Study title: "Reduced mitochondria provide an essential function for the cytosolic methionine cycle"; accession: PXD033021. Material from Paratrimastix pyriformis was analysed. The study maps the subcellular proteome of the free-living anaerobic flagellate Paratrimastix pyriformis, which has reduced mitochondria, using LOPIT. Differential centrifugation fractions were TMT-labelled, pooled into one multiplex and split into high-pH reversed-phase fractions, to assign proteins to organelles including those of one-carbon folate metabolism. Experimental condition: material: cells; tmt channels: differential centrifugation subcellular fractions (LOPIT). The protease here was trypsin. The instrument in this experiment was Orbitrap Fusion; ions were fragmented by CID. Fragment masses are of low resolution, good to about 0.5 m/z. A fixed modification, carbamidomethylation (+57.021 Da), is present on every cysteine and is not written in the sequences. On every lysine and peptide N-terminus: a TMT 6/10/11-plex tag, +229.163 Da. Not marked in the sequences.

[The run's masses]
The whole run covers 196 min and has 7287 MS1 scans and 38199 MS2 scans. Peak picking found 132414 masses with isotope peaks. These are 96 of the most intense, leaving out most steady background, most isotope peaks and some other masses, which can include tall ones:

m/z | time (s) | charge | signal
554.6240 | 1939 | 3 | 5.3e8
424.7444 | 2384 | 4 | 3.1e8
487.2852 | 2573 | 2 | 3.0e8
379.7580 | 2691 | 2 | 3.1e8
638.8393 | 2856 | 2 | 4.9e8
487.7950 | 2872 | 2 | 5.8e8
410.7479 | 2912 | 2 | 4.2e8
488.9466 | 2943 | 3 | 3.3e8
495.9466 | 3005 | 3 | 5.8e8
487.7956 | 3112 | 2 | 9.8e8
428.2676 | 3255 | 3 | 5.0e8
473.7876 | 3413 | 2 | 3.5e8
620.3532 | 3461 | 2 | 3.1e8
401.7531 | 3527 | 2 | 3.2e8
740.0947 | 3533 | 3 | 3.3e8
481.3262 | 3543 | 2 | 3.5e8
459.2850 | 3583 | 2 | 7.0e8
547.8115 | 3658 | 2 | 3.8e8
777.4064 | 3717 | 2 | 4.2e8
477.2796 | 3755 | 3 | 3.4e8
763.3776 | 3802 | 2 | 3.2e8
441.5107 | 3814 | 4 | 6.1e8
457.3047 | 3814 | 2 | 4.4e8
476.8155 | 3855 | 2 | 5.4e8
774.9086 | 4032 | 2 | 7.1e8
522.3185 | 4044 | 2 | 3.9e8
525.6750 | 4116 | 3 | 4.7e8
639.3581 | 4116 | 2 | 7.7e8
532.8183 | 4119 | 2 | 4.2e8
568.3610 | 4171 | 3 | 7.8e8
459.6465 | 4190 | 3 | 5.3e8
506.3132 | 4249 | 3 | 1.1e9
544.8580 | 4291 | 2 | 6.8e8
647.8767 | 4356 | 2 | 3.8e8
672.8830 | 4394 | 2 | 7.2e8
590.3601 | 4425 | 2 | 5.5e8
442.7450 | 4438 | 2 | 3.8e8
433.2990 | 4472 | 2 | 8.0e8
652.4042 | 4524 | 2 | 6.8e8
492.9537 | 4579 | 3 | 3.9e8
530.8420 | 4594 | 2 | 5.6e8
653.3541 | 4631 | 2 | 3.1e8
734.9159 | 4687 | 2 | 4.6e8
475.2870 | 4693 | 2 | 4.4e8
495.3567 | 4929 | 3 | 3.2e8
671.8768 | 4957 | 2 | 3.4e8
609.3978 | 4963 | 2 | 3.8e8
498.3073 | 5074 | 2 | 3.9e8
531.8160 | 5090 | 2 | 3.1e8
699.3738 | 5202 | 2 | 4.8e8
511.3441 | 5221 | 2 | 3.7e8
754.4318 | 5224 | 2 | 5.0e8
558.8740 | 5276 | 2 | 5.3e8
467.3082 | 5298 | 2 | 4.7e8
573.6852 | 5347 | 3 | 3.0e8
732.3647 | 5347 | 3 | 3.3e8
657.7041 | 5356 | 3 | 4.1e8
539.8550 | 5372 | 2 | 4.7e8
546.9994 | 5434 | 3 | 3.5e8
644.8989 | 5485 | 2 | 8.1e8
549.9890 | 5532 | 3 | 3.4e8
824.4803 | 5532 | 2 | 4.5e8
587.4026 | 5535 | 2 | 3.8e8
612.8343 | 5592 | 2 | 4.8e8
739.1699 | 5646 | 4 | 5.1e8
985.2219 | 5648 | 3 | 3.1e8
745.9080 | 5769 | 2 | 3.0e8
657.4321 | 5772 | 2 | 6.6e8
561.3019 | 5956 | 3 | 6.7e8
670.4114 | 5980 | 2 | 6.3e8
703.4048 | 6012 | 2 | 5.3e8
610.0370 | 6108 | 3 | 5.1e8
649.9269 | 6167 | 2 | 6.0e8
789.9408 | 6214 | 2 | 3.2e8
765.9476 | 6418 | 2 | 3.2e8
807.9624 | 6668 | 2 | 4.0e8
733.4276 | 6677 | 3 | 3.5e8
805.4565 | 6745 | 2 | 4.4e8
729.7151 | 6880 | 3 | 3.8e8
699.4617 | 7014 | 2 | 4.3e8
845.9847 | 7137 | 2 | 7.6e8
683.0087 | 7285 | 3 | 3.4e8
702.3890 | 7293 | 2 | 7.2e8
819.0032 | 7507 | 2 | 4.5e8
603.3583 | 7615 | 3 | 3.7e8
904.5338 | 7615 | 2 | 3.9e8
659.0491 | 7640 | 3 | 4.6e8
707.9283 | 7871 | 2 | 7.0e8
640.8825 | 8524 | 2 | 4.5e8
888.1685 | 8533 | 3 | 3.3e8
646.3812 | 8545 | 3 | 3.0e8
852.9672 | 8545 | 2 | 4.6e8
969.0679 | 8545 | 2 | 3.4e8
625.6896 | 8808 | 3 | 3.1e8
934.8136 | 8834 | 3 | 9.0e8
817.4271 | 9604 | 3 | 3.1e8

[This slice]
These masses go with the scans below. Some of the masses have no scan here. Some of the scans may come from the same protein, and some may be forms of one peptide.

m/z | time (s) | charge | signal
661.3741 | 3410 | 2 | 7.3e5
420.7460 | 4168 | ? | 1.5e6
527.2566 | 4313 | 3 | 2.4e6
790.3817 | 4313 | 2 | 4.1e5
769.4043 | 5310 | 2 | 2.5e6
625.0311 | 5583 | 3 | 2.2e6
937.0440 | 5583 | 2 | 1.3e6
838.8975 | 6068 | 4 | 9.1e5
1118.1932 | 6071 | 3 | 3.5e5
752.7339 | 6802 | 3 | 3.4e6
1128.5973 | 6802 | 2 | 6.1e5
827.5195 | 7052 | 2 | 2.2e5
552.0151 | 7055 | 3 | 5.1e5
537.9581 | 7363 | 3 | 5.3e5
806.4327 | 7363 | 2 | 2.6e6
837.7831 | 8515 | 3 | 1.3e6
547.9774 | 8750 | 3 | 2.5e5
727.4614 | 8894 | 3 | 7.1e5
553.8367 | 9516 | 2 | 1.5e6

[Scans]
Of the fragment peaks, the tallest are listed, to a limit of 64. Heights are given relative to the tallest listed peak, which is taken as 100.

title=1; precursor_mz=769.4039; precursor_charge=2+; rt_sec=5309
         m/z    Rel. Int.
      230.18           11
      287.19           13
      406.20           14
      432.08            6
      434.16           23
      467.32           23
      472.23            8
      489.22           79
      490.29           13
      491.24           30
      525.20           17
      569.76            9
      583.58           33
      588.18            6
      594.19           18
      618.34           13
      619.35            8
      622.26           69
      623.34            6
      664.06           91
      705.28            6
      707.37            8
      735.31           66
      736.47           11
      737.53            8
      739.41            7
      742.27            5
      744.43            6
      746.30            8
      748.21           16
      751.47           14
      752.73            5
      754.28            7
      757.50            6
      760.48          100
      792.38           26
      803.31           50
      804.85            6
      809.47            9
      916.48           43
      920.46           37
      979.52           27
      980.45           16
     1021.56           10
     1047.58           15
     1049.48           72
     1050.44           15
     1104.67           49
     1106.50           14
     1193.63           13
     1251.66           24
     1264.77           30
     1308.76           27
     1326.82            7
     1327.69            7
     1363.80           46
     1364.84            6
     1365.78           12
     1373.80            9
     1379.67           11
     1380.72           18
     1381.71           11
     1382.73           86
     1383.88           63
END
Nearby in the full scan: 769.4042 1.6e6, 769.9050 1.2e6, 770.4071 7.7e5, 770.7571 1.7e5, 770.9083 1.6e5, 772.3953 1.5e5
Annotation:
- p-H2O^2+, 760.48
- y5, 489.22
- b8, 1049.48
- b4, 622.26
- b5, 735.31
- y8, 803.31
- y11, 1104.67
- y9, 916.48
- b7, 920.46
- b3, 491.24
- b6, 792.38
- y12, 1251.66
- b2, 434.16
- a4, 594.19
- y10, 1047.58
- b8 13C, 1050.44
- a2, 406.20
- b9, 1106.50
- y5 13C, 490.29
- b10, 1193.63
- y6, 618.34
- b1, 287.19
- b5 13C, 736.47
- y7, 746.30
- a5, 707.37
- y5-NH3, 472.23
- b4 13C, 623.34
- y4, 432.08
Proposed peptides:
* GFGMLGQEGSAVR: high, 99%
Protein: U4/U6 small nuclear ribonucleoprotein Prp31 (PAPYR_12035, A0ABQ8U6K0)

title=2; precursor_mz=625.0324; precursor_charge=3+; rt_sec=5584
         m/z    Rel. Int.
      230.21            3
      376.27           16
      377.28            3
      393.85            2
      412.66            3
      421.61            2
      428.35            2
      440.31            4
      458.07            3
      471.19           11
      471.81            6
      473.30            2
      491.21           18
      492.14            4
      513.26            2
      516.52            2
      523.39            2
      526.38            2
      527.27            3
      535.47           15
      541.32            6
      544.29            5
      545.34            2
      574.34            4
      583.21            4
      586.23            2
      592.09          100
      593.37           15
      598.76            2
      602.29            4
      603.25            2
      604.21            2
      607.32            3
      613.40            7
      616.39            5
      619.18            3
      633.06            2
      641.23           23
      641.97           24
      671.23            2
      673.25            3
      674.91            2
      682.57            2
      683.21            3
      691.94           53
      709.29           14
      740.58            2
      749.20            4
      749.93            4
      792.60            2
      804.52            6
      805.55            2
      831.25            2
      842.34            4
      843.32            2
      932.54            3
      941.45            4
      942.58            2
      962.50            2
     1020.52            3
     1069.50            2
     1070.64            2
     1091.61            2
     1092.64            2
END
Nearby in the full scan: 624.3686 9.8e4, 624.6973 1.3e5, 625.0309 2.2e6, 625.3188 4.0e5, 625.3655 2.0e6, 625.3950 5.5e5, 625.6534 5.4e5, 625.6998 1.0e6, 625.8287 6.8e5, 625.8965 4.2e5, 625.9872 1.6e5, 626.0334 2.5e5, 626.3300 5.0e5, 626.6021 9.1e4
Annotation:
- y3 or b9^2+, 592.09
- b11^2+, 691.94
- b4 or b10^2+, 641.23
- y2, 491.21
- y1, 376.27
- b8^2+, 535.47
- b7^2+, 471.19
- y5, 804.52
- b3, 544.29
- y2 13C, 492.14
- b6, 842.34
- y3-H2O, 574.34
- b7, 941.45
- b3-NH3, 527.27
- y4-H2O, 673.25
- y6, 932.54
- y1 13C, 377.28
- y2-H2O, 473.30
- b6 13C, 843.32
- b7 13C, 942.58
- b8, 1069.50
- b3 13C, 545.34
- y5 13C, 805.55
Proposed peptides:
* ISNPSNVQLVTDK: high, 99%
Protein: AP-4 complex subunit epsilon (PAPYR_6593, A0ABQ8ULY5)

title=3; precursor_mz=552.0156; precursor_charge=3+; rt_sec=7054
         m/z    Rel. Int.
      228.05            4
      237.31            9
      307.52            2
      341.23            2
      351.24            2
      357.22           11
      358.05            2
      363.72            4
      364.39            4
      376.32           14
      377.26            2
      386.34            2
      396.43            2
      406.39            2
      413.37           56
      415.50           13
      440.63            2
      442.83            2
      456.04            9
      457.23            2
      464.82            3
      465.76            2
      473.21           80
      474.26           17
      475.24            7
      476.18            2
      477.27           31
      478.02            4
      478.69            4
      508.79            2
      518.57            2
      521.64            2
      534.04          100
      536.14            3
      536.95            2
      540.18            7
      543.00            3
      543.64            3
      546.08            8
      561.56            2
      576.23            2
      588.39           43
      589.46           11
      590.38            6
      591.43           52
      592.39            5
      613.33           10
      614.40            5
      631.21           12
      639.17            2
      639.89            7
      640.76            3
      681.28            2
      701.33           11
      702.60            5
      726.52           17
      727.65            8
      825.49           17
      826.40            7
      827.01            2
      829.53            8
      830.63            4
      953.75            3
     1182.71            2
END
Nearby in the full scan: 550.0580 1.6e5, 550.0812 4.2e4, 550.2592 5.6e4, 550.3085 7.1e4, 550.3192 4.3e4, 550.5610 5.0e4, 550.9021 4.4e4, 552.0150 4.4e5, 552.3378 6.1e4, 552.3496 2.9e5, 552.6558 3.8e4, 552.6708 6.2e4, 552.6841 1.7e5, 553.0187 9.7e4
Annotation:
- b8^2+, 534.04
- y2, 473.21
- b6^2+, 413.37
- b9^2+, 591.43
- y3, 588.39
- b7^2+, 477.27
- y2 13C, 474.26
- b5, 726.52
- b6, 825.49
- y1, 376.32
- y5^2+, 415.50
- b10-H2O^2+, 631.21
- y3 13C, 589.46
- y4, 701.33
- b4, 613.33
- y2^2+, 237.31
- y6-H2O^2+, 456.04
- b5 13C, 727.65
- y5, 829.53
- b10^2+, 639.89
- b6 13C, 826.40
- b5^2+, 363.72
- y5 13C, 830.63
- y6^2+, 464.82
- b7, 953.75
- y4^2+, 351.24
- y1 13C, 377.26
Proposed peptides:
* ALAQIVQLDPK: high, 99%
Protein: AP-4 complex subunit epsilon (PAPYR_6593, A0ABQ8ULY5)

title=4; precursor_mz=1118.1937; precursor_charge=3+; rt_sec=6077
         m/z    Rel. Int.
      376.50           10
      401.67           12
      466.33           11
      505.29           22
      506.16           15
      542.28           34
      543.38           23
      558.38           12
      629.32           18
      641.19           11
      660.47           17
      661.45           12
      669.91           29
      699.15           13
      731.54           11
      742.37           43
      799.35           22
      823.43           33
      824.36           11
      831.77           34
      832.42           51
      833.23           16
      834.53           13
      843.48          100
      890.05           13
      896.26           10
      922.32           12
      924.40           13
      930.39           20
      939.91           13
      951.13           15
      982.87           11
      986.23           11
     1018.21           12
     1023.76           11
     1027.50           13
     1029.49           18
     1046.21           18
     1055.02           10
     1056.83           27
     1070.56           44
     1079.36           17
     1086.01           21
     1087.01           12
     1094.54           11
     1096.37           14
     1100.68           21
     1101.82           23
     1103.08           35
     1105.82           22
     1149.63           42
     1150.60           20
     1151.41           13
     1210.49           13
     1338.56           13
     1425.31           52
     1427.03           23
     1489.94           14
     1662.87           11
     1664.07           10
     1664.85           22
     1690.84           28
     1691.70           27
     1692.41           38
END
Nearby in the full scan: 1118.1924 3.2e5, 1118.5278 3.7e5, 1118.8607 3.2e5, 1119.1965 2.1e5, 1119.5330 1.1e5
Annotation:
- y20^3+ or y12^2+, 832.42
- b9, 1149.63
- y6^2+, 542.28
- y4, 823.43
- b14, 1690.84
- b14 13C, 1691.70
- b2, 505.29
- b9 13C, 1150.60
- y3, 660.47
- y8^2+, 641.19
- y12, 1662.87
- y4 13C, 824.36
- y1, 376.50
- y12 13C, 1664.07
Proposed peptides:
* CDPQAGAGYPEAEDPVEGPTCVYHFK: fairly high, 90%
Protein: MRH domain-containing protein (PAPYR_9911, A0ABQ8UCW2)

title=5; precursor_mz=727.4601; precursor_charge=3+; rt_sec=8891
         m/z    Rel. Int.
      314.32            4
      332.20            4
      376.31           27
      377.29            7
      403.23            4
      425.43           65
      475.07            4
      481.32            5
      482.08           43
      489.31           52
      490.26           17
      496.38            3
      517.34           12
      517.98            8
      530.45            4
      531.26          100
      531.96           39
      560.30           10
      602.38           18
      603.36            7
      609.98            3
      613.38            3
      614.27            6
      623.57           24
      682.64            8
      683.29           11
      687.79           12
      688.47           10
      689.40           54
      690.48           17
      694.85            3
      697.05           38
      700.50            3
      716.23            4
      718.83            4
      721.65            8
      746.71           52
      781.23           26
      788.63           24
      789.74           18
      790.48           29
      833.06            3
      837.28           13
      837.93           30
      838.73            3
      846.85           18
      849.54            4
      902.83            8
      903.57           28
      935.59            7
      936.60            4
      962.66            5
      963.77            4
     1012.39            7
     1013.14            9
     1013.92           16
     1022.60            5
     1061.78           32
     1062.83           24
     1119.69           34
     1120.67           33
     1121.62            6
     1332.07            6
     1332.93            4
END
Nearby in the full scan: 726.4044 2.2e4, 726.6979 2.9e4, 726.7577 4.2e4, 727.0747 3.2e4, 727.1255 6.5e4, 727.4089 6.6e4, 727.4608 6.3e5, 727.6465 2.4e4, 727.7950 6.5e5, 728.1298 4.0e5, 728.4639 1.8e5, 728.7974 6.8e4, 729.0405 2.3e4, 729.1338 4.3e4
Annotation:
- b5^2+, 531.26
- b3^2+, 425.43
- y4, 689.40
- b9^2+, 746.71
- y2, 489.31
- b4^2+, 482.08
- b8^2+, 697.05
- y8, 1119.69
- b5, 1061.78
- b11-H2O^2+ or b11-NH3^2+, 837.93
- y1, 376.31
- b10-H2O^2+, 781.23
- b5 13C, 1062.83
- b7^2+, 623.57
- y5, 788.63
- b11^2+, 846.85
- y3, 602.38
- y2 13C, 490.26
- y4 13C, 690.48
- y8^2+, 560.30
- y12^2+, 902.83
- p-H2O^3+, 721.65
- y6, 935.59
- y3 13C, 603.36
- b4, 962.66
- y7, 1022.60
- b3, 849.54
- y6 13C, 936.60
- y9^2+, 609.98
Proposed peptides:
* FKDLVPSFVSILK: high, 99%
Protein: AP-4 complex subunit epsilon (PAPYR_6593, A0ABQ8ULY5)

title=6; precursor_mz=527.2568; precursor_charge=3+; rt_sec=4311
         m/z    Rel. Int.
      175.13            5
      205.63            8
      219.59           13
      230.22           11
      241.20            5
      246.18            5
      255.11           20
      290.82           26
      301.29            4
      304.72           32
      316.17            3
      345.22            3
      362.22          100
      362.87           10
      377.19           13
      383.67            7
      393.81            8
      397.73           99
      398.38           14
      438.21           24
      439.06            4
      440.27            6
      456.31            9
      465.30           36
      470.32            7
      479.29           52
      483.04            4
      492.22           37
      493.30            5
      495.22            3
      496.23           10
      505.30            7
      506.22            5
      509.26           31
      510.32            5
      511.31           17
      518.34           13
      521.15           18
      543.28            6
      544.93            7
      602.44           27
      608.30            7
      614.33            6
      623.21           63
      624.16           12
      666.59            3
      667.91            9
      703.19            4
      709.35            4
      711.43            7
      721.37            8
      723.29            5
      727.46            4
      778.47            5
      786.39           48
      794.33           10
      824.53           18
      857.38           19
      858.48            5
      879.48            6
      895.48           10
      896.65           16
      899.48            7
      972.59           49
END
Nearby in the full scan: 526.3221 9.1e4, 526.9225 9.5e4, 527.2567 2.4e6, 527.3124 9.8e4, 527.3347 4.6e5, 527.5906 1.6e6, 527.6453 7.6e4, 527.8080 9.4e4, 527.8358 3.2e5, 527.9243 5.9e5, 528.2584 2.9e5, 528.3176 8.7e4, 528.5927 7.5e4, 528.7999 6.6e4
Annotation:
- b5^2+, 362.22
- b6^2+, 397.73
- y5, 623.21
- b7^2+, 479.29
- y8, 972.59
- y6, 786.39
- y4, 492.22
- b4^2+, 304.72
- b3, 509.26
- b9^2+, 602.44
- b2, 438.21
- b3^2+, 255.11
- y7, 857.38
- y3, 377.19
- b2^2+, 219.59
- y5 13C, 624.16
- b6, 794.33
- b10^2+, 667.91
- y6^2+, 393.81
- b4, 608.30
- b8^2+, 544.93
- y7 13C, 858.48
- y4 13C, 493.30
- b3 13C, 510.32
- y2, 246.18
- b5, 723.29
- y1, 175.13
- b1, 301.29
- b2 13C, 439.06
Proposed peptides:
* AHAVDAYMDMAR: high, 99%
Protein: AP-4 complex subunit epsilon (PAPYR_6593, A0ABQ8ULY5)

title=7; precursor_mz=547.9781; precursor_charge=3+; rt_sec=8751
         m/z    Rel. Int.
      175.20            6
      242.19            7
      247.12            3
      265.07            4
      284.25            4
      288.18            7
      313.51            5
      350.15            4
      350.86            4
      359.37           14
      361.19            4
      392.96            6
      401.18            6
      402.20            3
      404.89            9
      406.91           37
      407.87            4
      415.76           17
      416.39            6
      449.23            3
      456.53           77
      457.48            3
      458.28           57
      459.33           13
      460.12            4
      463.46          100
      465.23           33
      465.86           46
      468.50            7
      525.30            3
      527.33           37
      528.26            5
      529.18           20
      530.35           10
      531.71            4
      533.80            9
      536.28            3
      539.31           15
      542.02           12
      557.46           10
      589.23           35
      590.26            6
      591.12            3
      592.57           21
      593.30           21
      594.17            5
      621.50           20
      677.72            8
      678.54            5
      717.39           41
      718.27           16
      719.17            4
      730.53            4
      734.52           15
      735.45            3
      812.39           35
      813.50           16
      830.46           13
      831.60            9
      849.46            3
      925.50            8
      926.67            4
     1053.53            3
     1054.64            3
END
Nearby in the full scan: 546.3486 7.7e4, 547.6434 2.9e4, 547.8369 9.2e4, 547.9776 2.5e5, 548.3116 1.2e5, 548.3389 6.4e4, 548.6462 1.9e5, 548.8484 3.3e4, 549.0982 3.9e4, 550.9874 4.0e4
Annotation:
- b6^2+, 463.46
- y4 or b2, 458.28
- y6, 717.39
- b5^2+ or y7-H2O^2+, 406.91
- b7^2+, 527.33
- b5, 812.39
- y5, 589.23
- y10^2+ or b8^2+, 592.57
- b3, 529.18
- b9^2+, 621.50
- y7^2+, 415.76
- b5 13C, 813.50
- y6 13C, 718.27
- b11^2+, 734.52
- y6^2+, 359.37
- y7, 830.46
- p-H2O^3+, 542.02
- y9^2+, 557.46
- b6, 925.50
- b10^2+, 677.72
- y2, 288.18
- y5 13C, 590.26
- y1, 175.20
- y3, 401.18
- b1, 361.19
- b6 13C, 926.67
- b7, 1053.53
Proposed peptides:
* MPAPWLQMGLLR: high, 99%
Protein: AP-4 complex subunit epsilon (PAPYR_6593, A0ABQ8ULY5)

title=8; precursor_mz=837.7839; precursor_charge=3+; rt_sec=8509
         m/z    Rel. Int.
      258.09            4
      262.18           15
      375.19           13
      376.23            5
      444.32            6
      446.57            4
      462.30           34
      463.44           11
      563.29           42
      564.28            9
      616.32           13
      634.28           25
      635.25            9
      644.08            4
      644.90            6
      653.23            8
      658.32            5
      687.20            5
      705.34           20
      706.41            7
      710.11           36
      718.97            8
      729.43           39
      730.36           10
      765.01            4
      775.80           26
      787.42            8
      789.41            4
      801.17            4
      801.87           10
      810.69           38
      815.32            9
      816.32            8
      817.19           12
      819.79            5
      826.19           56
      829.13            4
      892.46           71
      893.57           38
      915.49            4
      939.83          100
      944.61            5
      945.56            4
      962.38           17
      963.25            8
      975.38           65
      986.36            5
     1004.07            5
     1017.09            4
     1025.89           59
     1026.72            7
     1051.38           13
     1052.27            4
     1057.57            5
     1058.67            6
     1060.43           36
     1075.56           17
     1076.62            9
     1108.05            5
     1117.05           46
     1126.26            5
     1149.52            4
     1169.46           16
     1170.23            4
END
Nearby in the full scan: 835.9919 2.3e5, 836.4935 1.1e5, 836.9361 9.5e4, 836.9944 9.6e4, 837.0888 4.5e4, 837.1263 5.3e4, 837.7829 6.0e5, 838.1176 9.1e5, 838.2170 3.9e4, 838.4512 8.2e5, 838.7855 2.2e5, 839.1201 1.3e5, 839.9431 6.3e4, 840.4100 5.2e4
Annotation:
- b15^2+, 939.83
- b6, 892.46
- b16^2+, 975.38
- b17^2+, 1025.89
- y5, 563.29
- b5, 729.43
- y15^2+, 810.69
- b6 13C, 893.57
- b11-H2O^2+, 710.11
- y4, 462.30
- b12^2+, 775.80
- y6, 634.28
- y7, 705.34
- y9, 962.38
- y10, 1075.56
- b20^2+, 1169.46
- y2, 262.18
- b4, 616.32
- y3, 375.19
- y4 13C, 463.44
- y15-NH3^2+ or y15-H2O^2+, 801.87
- b5 13C, 730.36
- y5 13C, 564.28
- y10 13C, 1076.62
- y6 13C, 635.25
- y8-H2O, 815.32
- b11^2+, 718.97
- y9 13C, 963.25
- y7 13C, 706.41
- b2, 444.32
- b8, 1149.52
Proposed peptides:
* TIATIYPCSSLLEQAATSISR: high, 99%
Protein: AP-4 complex subunit epsilon (PAPYR_6593, A0ABQ8ULY5)

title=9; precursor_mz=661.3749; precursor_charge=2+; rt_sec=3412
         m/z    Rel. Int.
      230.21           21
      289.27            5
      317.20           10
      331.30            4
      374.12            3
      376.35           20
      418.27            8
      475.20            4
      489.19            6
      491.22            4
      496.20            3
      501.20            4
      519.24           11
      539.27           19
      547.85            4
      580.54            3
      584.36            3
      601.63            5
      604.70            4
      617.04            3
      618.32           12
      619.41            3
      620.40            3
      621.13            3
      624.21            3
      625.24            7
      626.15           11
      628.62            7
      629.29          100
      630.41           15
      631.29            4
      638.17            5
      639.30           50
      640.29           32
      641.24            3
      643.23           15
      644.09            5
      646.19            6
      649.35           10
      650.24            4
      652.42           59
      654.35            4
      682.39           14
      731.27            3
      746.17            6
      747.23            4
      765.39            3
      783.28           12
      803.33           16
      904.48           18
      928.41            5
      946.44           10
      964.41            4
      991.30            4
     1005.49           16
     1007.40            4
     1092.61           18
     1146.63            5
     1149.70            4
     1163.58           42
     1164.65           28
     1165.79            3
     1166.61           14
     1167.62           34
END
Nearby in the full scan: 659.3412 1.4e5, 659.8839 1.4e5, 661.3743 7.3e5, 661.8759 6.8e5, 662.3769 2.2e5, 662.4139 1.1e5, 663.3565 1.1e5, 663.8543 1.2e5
Annotation:
- p-H2O^2+, 652.42
- y1, 376.35
- y2, 539.27
- y5, 904.48
- y6, 1005.49
- y4, 803.33
- b4, 682.39
- b5, 783.28
- b3, 519.24
- b1, 317.20
- b6, 946.44
- b2, 418.27
- b6-H2O, 928.41
- a1, 289.27
- b3-H2O, 501.20
- a4, 654.35
- a3, 491.22
- b5-H2O, 765.39
Proposed peptides:
* STTYTYK: high, 99%
Protein: MRH domain-containing protein (PAPYR_9911, A0ABQ8UCW2)

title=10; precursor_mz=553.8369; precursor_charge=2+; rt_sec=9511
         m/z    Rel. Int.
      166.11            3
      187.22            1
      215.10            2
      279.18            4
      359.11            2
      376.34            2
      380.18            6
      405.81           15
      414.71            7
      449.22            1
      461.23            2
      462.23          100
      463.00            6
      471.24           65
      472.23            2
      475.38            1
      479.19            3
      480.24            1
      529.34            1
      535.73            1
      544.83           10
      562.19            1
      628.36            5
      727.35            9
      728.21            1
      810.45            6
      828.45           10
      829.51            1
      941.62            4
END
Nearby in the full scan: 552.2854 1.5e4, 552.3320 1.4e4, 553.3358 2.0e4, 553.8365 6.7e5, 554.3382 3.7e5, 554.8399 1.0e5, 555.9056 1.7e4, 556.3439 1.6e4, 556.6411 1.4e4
Annotation:
- p-H2O^2+, 544.83
- b6, 828.45
- b5, 727.35
- b6-H2O, 810.45
- y3, 380.18
- b4, 628.36
- b7, 941.62
- y2, 279.18
- y1, 166.11
- y4, 479.19
- y4-H2O, 461.23
- b6 13C, 829.51
- b5 13C, 728.21
Proposed peptides:
* EGLVVTLF: high, 99%
Protein: MRH domain-containing protein (PAPYR_9911, A0ABQ8UCW2)

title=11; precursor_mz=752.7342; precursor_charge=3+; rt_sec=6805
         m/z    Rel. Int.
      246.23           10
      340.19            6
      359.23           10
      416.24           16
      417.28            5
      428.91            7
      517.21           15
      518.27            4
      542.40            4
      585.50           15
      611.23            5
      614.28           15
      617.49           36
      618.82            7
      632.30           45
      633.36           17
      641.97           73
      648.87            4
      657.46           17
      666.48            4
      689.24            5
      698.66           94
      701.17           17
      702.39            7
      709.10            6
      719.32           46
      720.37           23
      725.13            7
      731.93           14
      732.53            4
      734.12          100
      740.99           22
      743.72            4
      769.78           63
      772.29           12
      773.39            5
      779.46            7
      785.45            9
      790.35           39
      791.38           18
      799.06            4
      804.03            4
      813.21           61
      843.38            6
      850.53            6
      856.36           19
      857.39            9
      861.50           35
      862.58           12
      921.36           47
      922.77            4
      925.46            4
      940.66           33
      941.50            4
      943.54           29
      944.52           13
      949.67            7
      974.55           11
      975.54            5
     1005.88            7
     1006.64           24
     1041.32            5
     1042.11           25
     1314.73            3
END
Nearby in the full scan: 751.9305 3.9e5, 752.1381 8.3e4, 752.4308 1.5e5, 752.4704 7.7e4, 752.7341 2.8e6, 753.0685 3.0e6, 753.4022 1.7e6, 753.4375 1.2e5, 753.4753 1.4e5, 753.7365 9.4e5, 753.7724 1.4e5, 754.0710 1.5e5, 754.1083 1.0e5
Annotation:
- b14^2+, 734.12
- b13^2+, 698.66
- b12^2+, 641.97
- b15^2+, 769.78
- b16^2+, 813.21
- b18^2+, 921.36
- y7, 719.32
- y6, 632.30
- y8, 790.35
- b5, 617.49
- y9, 861.50
- b19-H2O^2+, 940.66
- b9, 943.54
- y7 13C, 720.37
- b8, 856.36
- y8 13C, 791.38
- y13^2+, 657.46
- y6 13C, 633.36
- y14^2+ or y7-H2O, 701.17
- y4, 416.24
- y6-H2O, 614.28
- y5, 517.21
- b11^2+, 585.50
- b9 13C, 944.52
- y9 13C, 862.58
- y8-H2O or y16^2+, 772.29
- y10, 974.55
- y2, 246.23
- y3, 359.23
- b7, 785.45
- b8 13C, 857.39
- b2-H2O, 340.19
- y9-H2O, 843.38
- y4 13C, 417.28
- y10 13C, 975.54
- y5 13C, 518.27
- b9-H2O, 925.46
- b16-H2O^2+, 804.03
Proposed peptides:
* AGAGMPAASPELLAASDTGLAR: high, 99%
Protein: MRH domain-containing protein (PAPYR_9911, A0ABQ8UCW2)

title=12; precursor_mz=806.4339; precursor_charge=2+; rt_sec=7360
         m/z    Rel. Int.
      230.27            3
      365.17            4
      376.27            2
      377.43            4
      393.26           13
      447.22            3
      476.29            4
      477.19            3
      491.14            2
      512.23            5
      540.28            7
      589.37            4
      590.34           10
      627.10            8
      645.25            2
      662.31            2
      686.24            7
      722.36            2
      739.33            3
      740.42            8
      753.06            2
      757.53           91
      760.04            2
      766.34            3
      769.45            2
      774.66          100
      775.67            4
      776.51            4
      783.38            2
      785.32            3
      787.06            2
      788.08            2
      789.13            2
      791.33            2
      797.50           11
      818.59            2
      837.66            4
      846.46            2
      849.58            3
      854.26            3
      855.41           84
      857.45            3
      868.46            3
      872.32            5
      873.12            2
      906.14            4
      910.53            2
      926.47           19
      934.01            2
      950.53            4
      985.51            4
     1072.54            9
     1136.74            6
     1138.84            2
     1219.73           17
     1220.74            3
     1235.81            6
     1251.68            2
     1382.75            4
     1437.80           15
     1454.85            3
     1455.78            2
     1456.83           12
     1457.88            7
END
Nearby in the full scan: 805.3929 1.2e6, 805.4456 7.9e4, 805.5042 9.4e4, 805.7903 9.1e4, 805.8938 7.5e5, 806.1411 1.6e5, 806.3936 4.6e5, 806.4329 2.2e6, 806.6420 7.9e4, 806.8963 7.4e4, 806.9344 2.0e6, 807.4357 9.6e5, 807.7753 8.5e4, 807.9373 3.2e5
Annotation:
- y7, 757.53
- b5, 855.41
- b6, 926.47
- y11, 1219.73
- b11, 1437.80
- b1, 393.26
- p-H2O^2+, 797.50
- y10, 1072.54
- b4, 740.42
- y6, 686.24
- b2, 540.28
- b8, 1136.74
- b9, 1235.81
- y8, 872.32
- a2, 512.23
- y3, 377.43
- y9, 985.51
- y4, 476.29
- y5, 589.37
- a1, 365.17
- y11 13C, 1220.74
- y7-H2O, 739.33
- b4-H2O, 722.36
Proposed peptides:
* YFSLDAPLVSDR: high, 99%
Protein: U4/U6 small nuclear ribonucleoprotein Prp31 (PAPYR_12035, A0ABQ8U6K0)

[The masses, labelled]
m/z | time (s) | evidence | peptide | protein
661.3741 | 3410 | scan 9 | STTYTYK | MRH domain-containing protein (A0ABQ8UCW2)
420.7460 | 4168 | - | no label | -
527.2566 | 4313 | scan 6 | AHAVDAYMDMAR | AP-4 complex subunit epsilon (A0ABQ8ULY5)
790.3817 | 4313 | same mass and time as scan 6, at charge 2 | AHAVDAYMDMAR | AP-4 complex subunit epsilon (A0ABQ8ULY5)
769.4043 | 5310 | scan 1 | GFGMLGQEGSAVR | U4/U6 small nuclear ribonucleoprotein Prp31 (A0ABQ8U6K0)
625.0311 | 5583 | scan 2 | ISNPSNVQLVTDK | AP-4 complex subunit epsilon (A0ABQ8ULY5)
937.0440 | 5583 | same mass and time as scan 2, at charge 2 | ISNPSNVQLVTDK | AP-4 complex subunit epsilon (A0ABQ8ULY5)
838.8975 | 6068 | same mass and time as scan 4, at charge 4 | CDPQAGAGYPEAEDPVEGPTCVYHFK | MRH domain-containing protein (A0ABQ8UCW2)
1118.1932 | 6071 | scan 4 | CDPQAGAGYPEAEDPVEGPTCVYHFK | MRH domain-containing protein (A0ABQ8UCW2)
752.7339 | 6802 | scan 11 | AGAGMPAASPELLAASDTGLAR | MRH domain-containing protein (A0ABQ8UCW2)
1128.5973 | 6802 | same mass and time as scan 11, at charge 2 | AGAGMPAASPELLAASDTGLAR | MRH domain-containing protein (A0ABQ8UCW2)
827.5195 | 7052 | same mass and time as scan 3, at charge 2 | ALAQIVQLDPK | AP-4 complex subunit epsilon (A0ABQ8ULY5)
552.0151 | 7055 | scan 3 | ALAQIVQLDPK | AP-4 complex subunit epsilon (A0ABQ8ULY5)
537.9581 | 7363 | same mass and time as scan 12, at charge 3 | YFSLDAPLVSDR | U4/U6 small nuclear ribonucleoprotein Prp31 (A0ABQ8U6K0)
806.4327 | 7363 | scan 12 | YFSLDAPLVSDR | U4/U6 small nuclear ribonucleoprotein Prp31 (A0ABQ8U6K0)
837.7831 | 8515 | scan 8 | TIATIYPCSSLLEQAATSISR | AP-4 complex subunit epsilon (A0ABQ8ULY5)
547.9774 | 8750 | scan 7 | MPAPWLQMGLLR | AP-4 complex subunit epsilon (A0ABQ8ULY5)
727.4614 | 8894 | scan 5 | FKDLVPSFVSILK | AP-4 complex subunit epsilon (A0ABQ8ULY5)
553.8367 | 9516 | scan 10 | EGLVVTLF | MRH domain-containing protein (A0ABQ8UCW2)

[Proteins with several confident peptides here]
- Scans 1 and 12: 2 peptides of U4/U6 small nuclear ribonucleoprotein Prp31 (PAPYR_12035, A0ABQ8U6K0). These scans cover residues 226-238 and 301-312 of its 334 residues.
- Scans 2, 3, 5, 6, 7 and 8: 6 peptides of AP-4 complex subunit epsilon (PAPYR_6593, A0ABQ8ULY5). These scans cover residues 331-343, 359-370, 414-434, 450-460, 491-503 and 594-605 of its 733 residues.
- Scans 4, 9, 10 and 11: 4 peptides of MRH domain-containing protein (PAPYR_9911, A0ABQ8UCW2). These scans cover residues 66-73, 93-118, 146-152 and 279-300 of its 304 residues.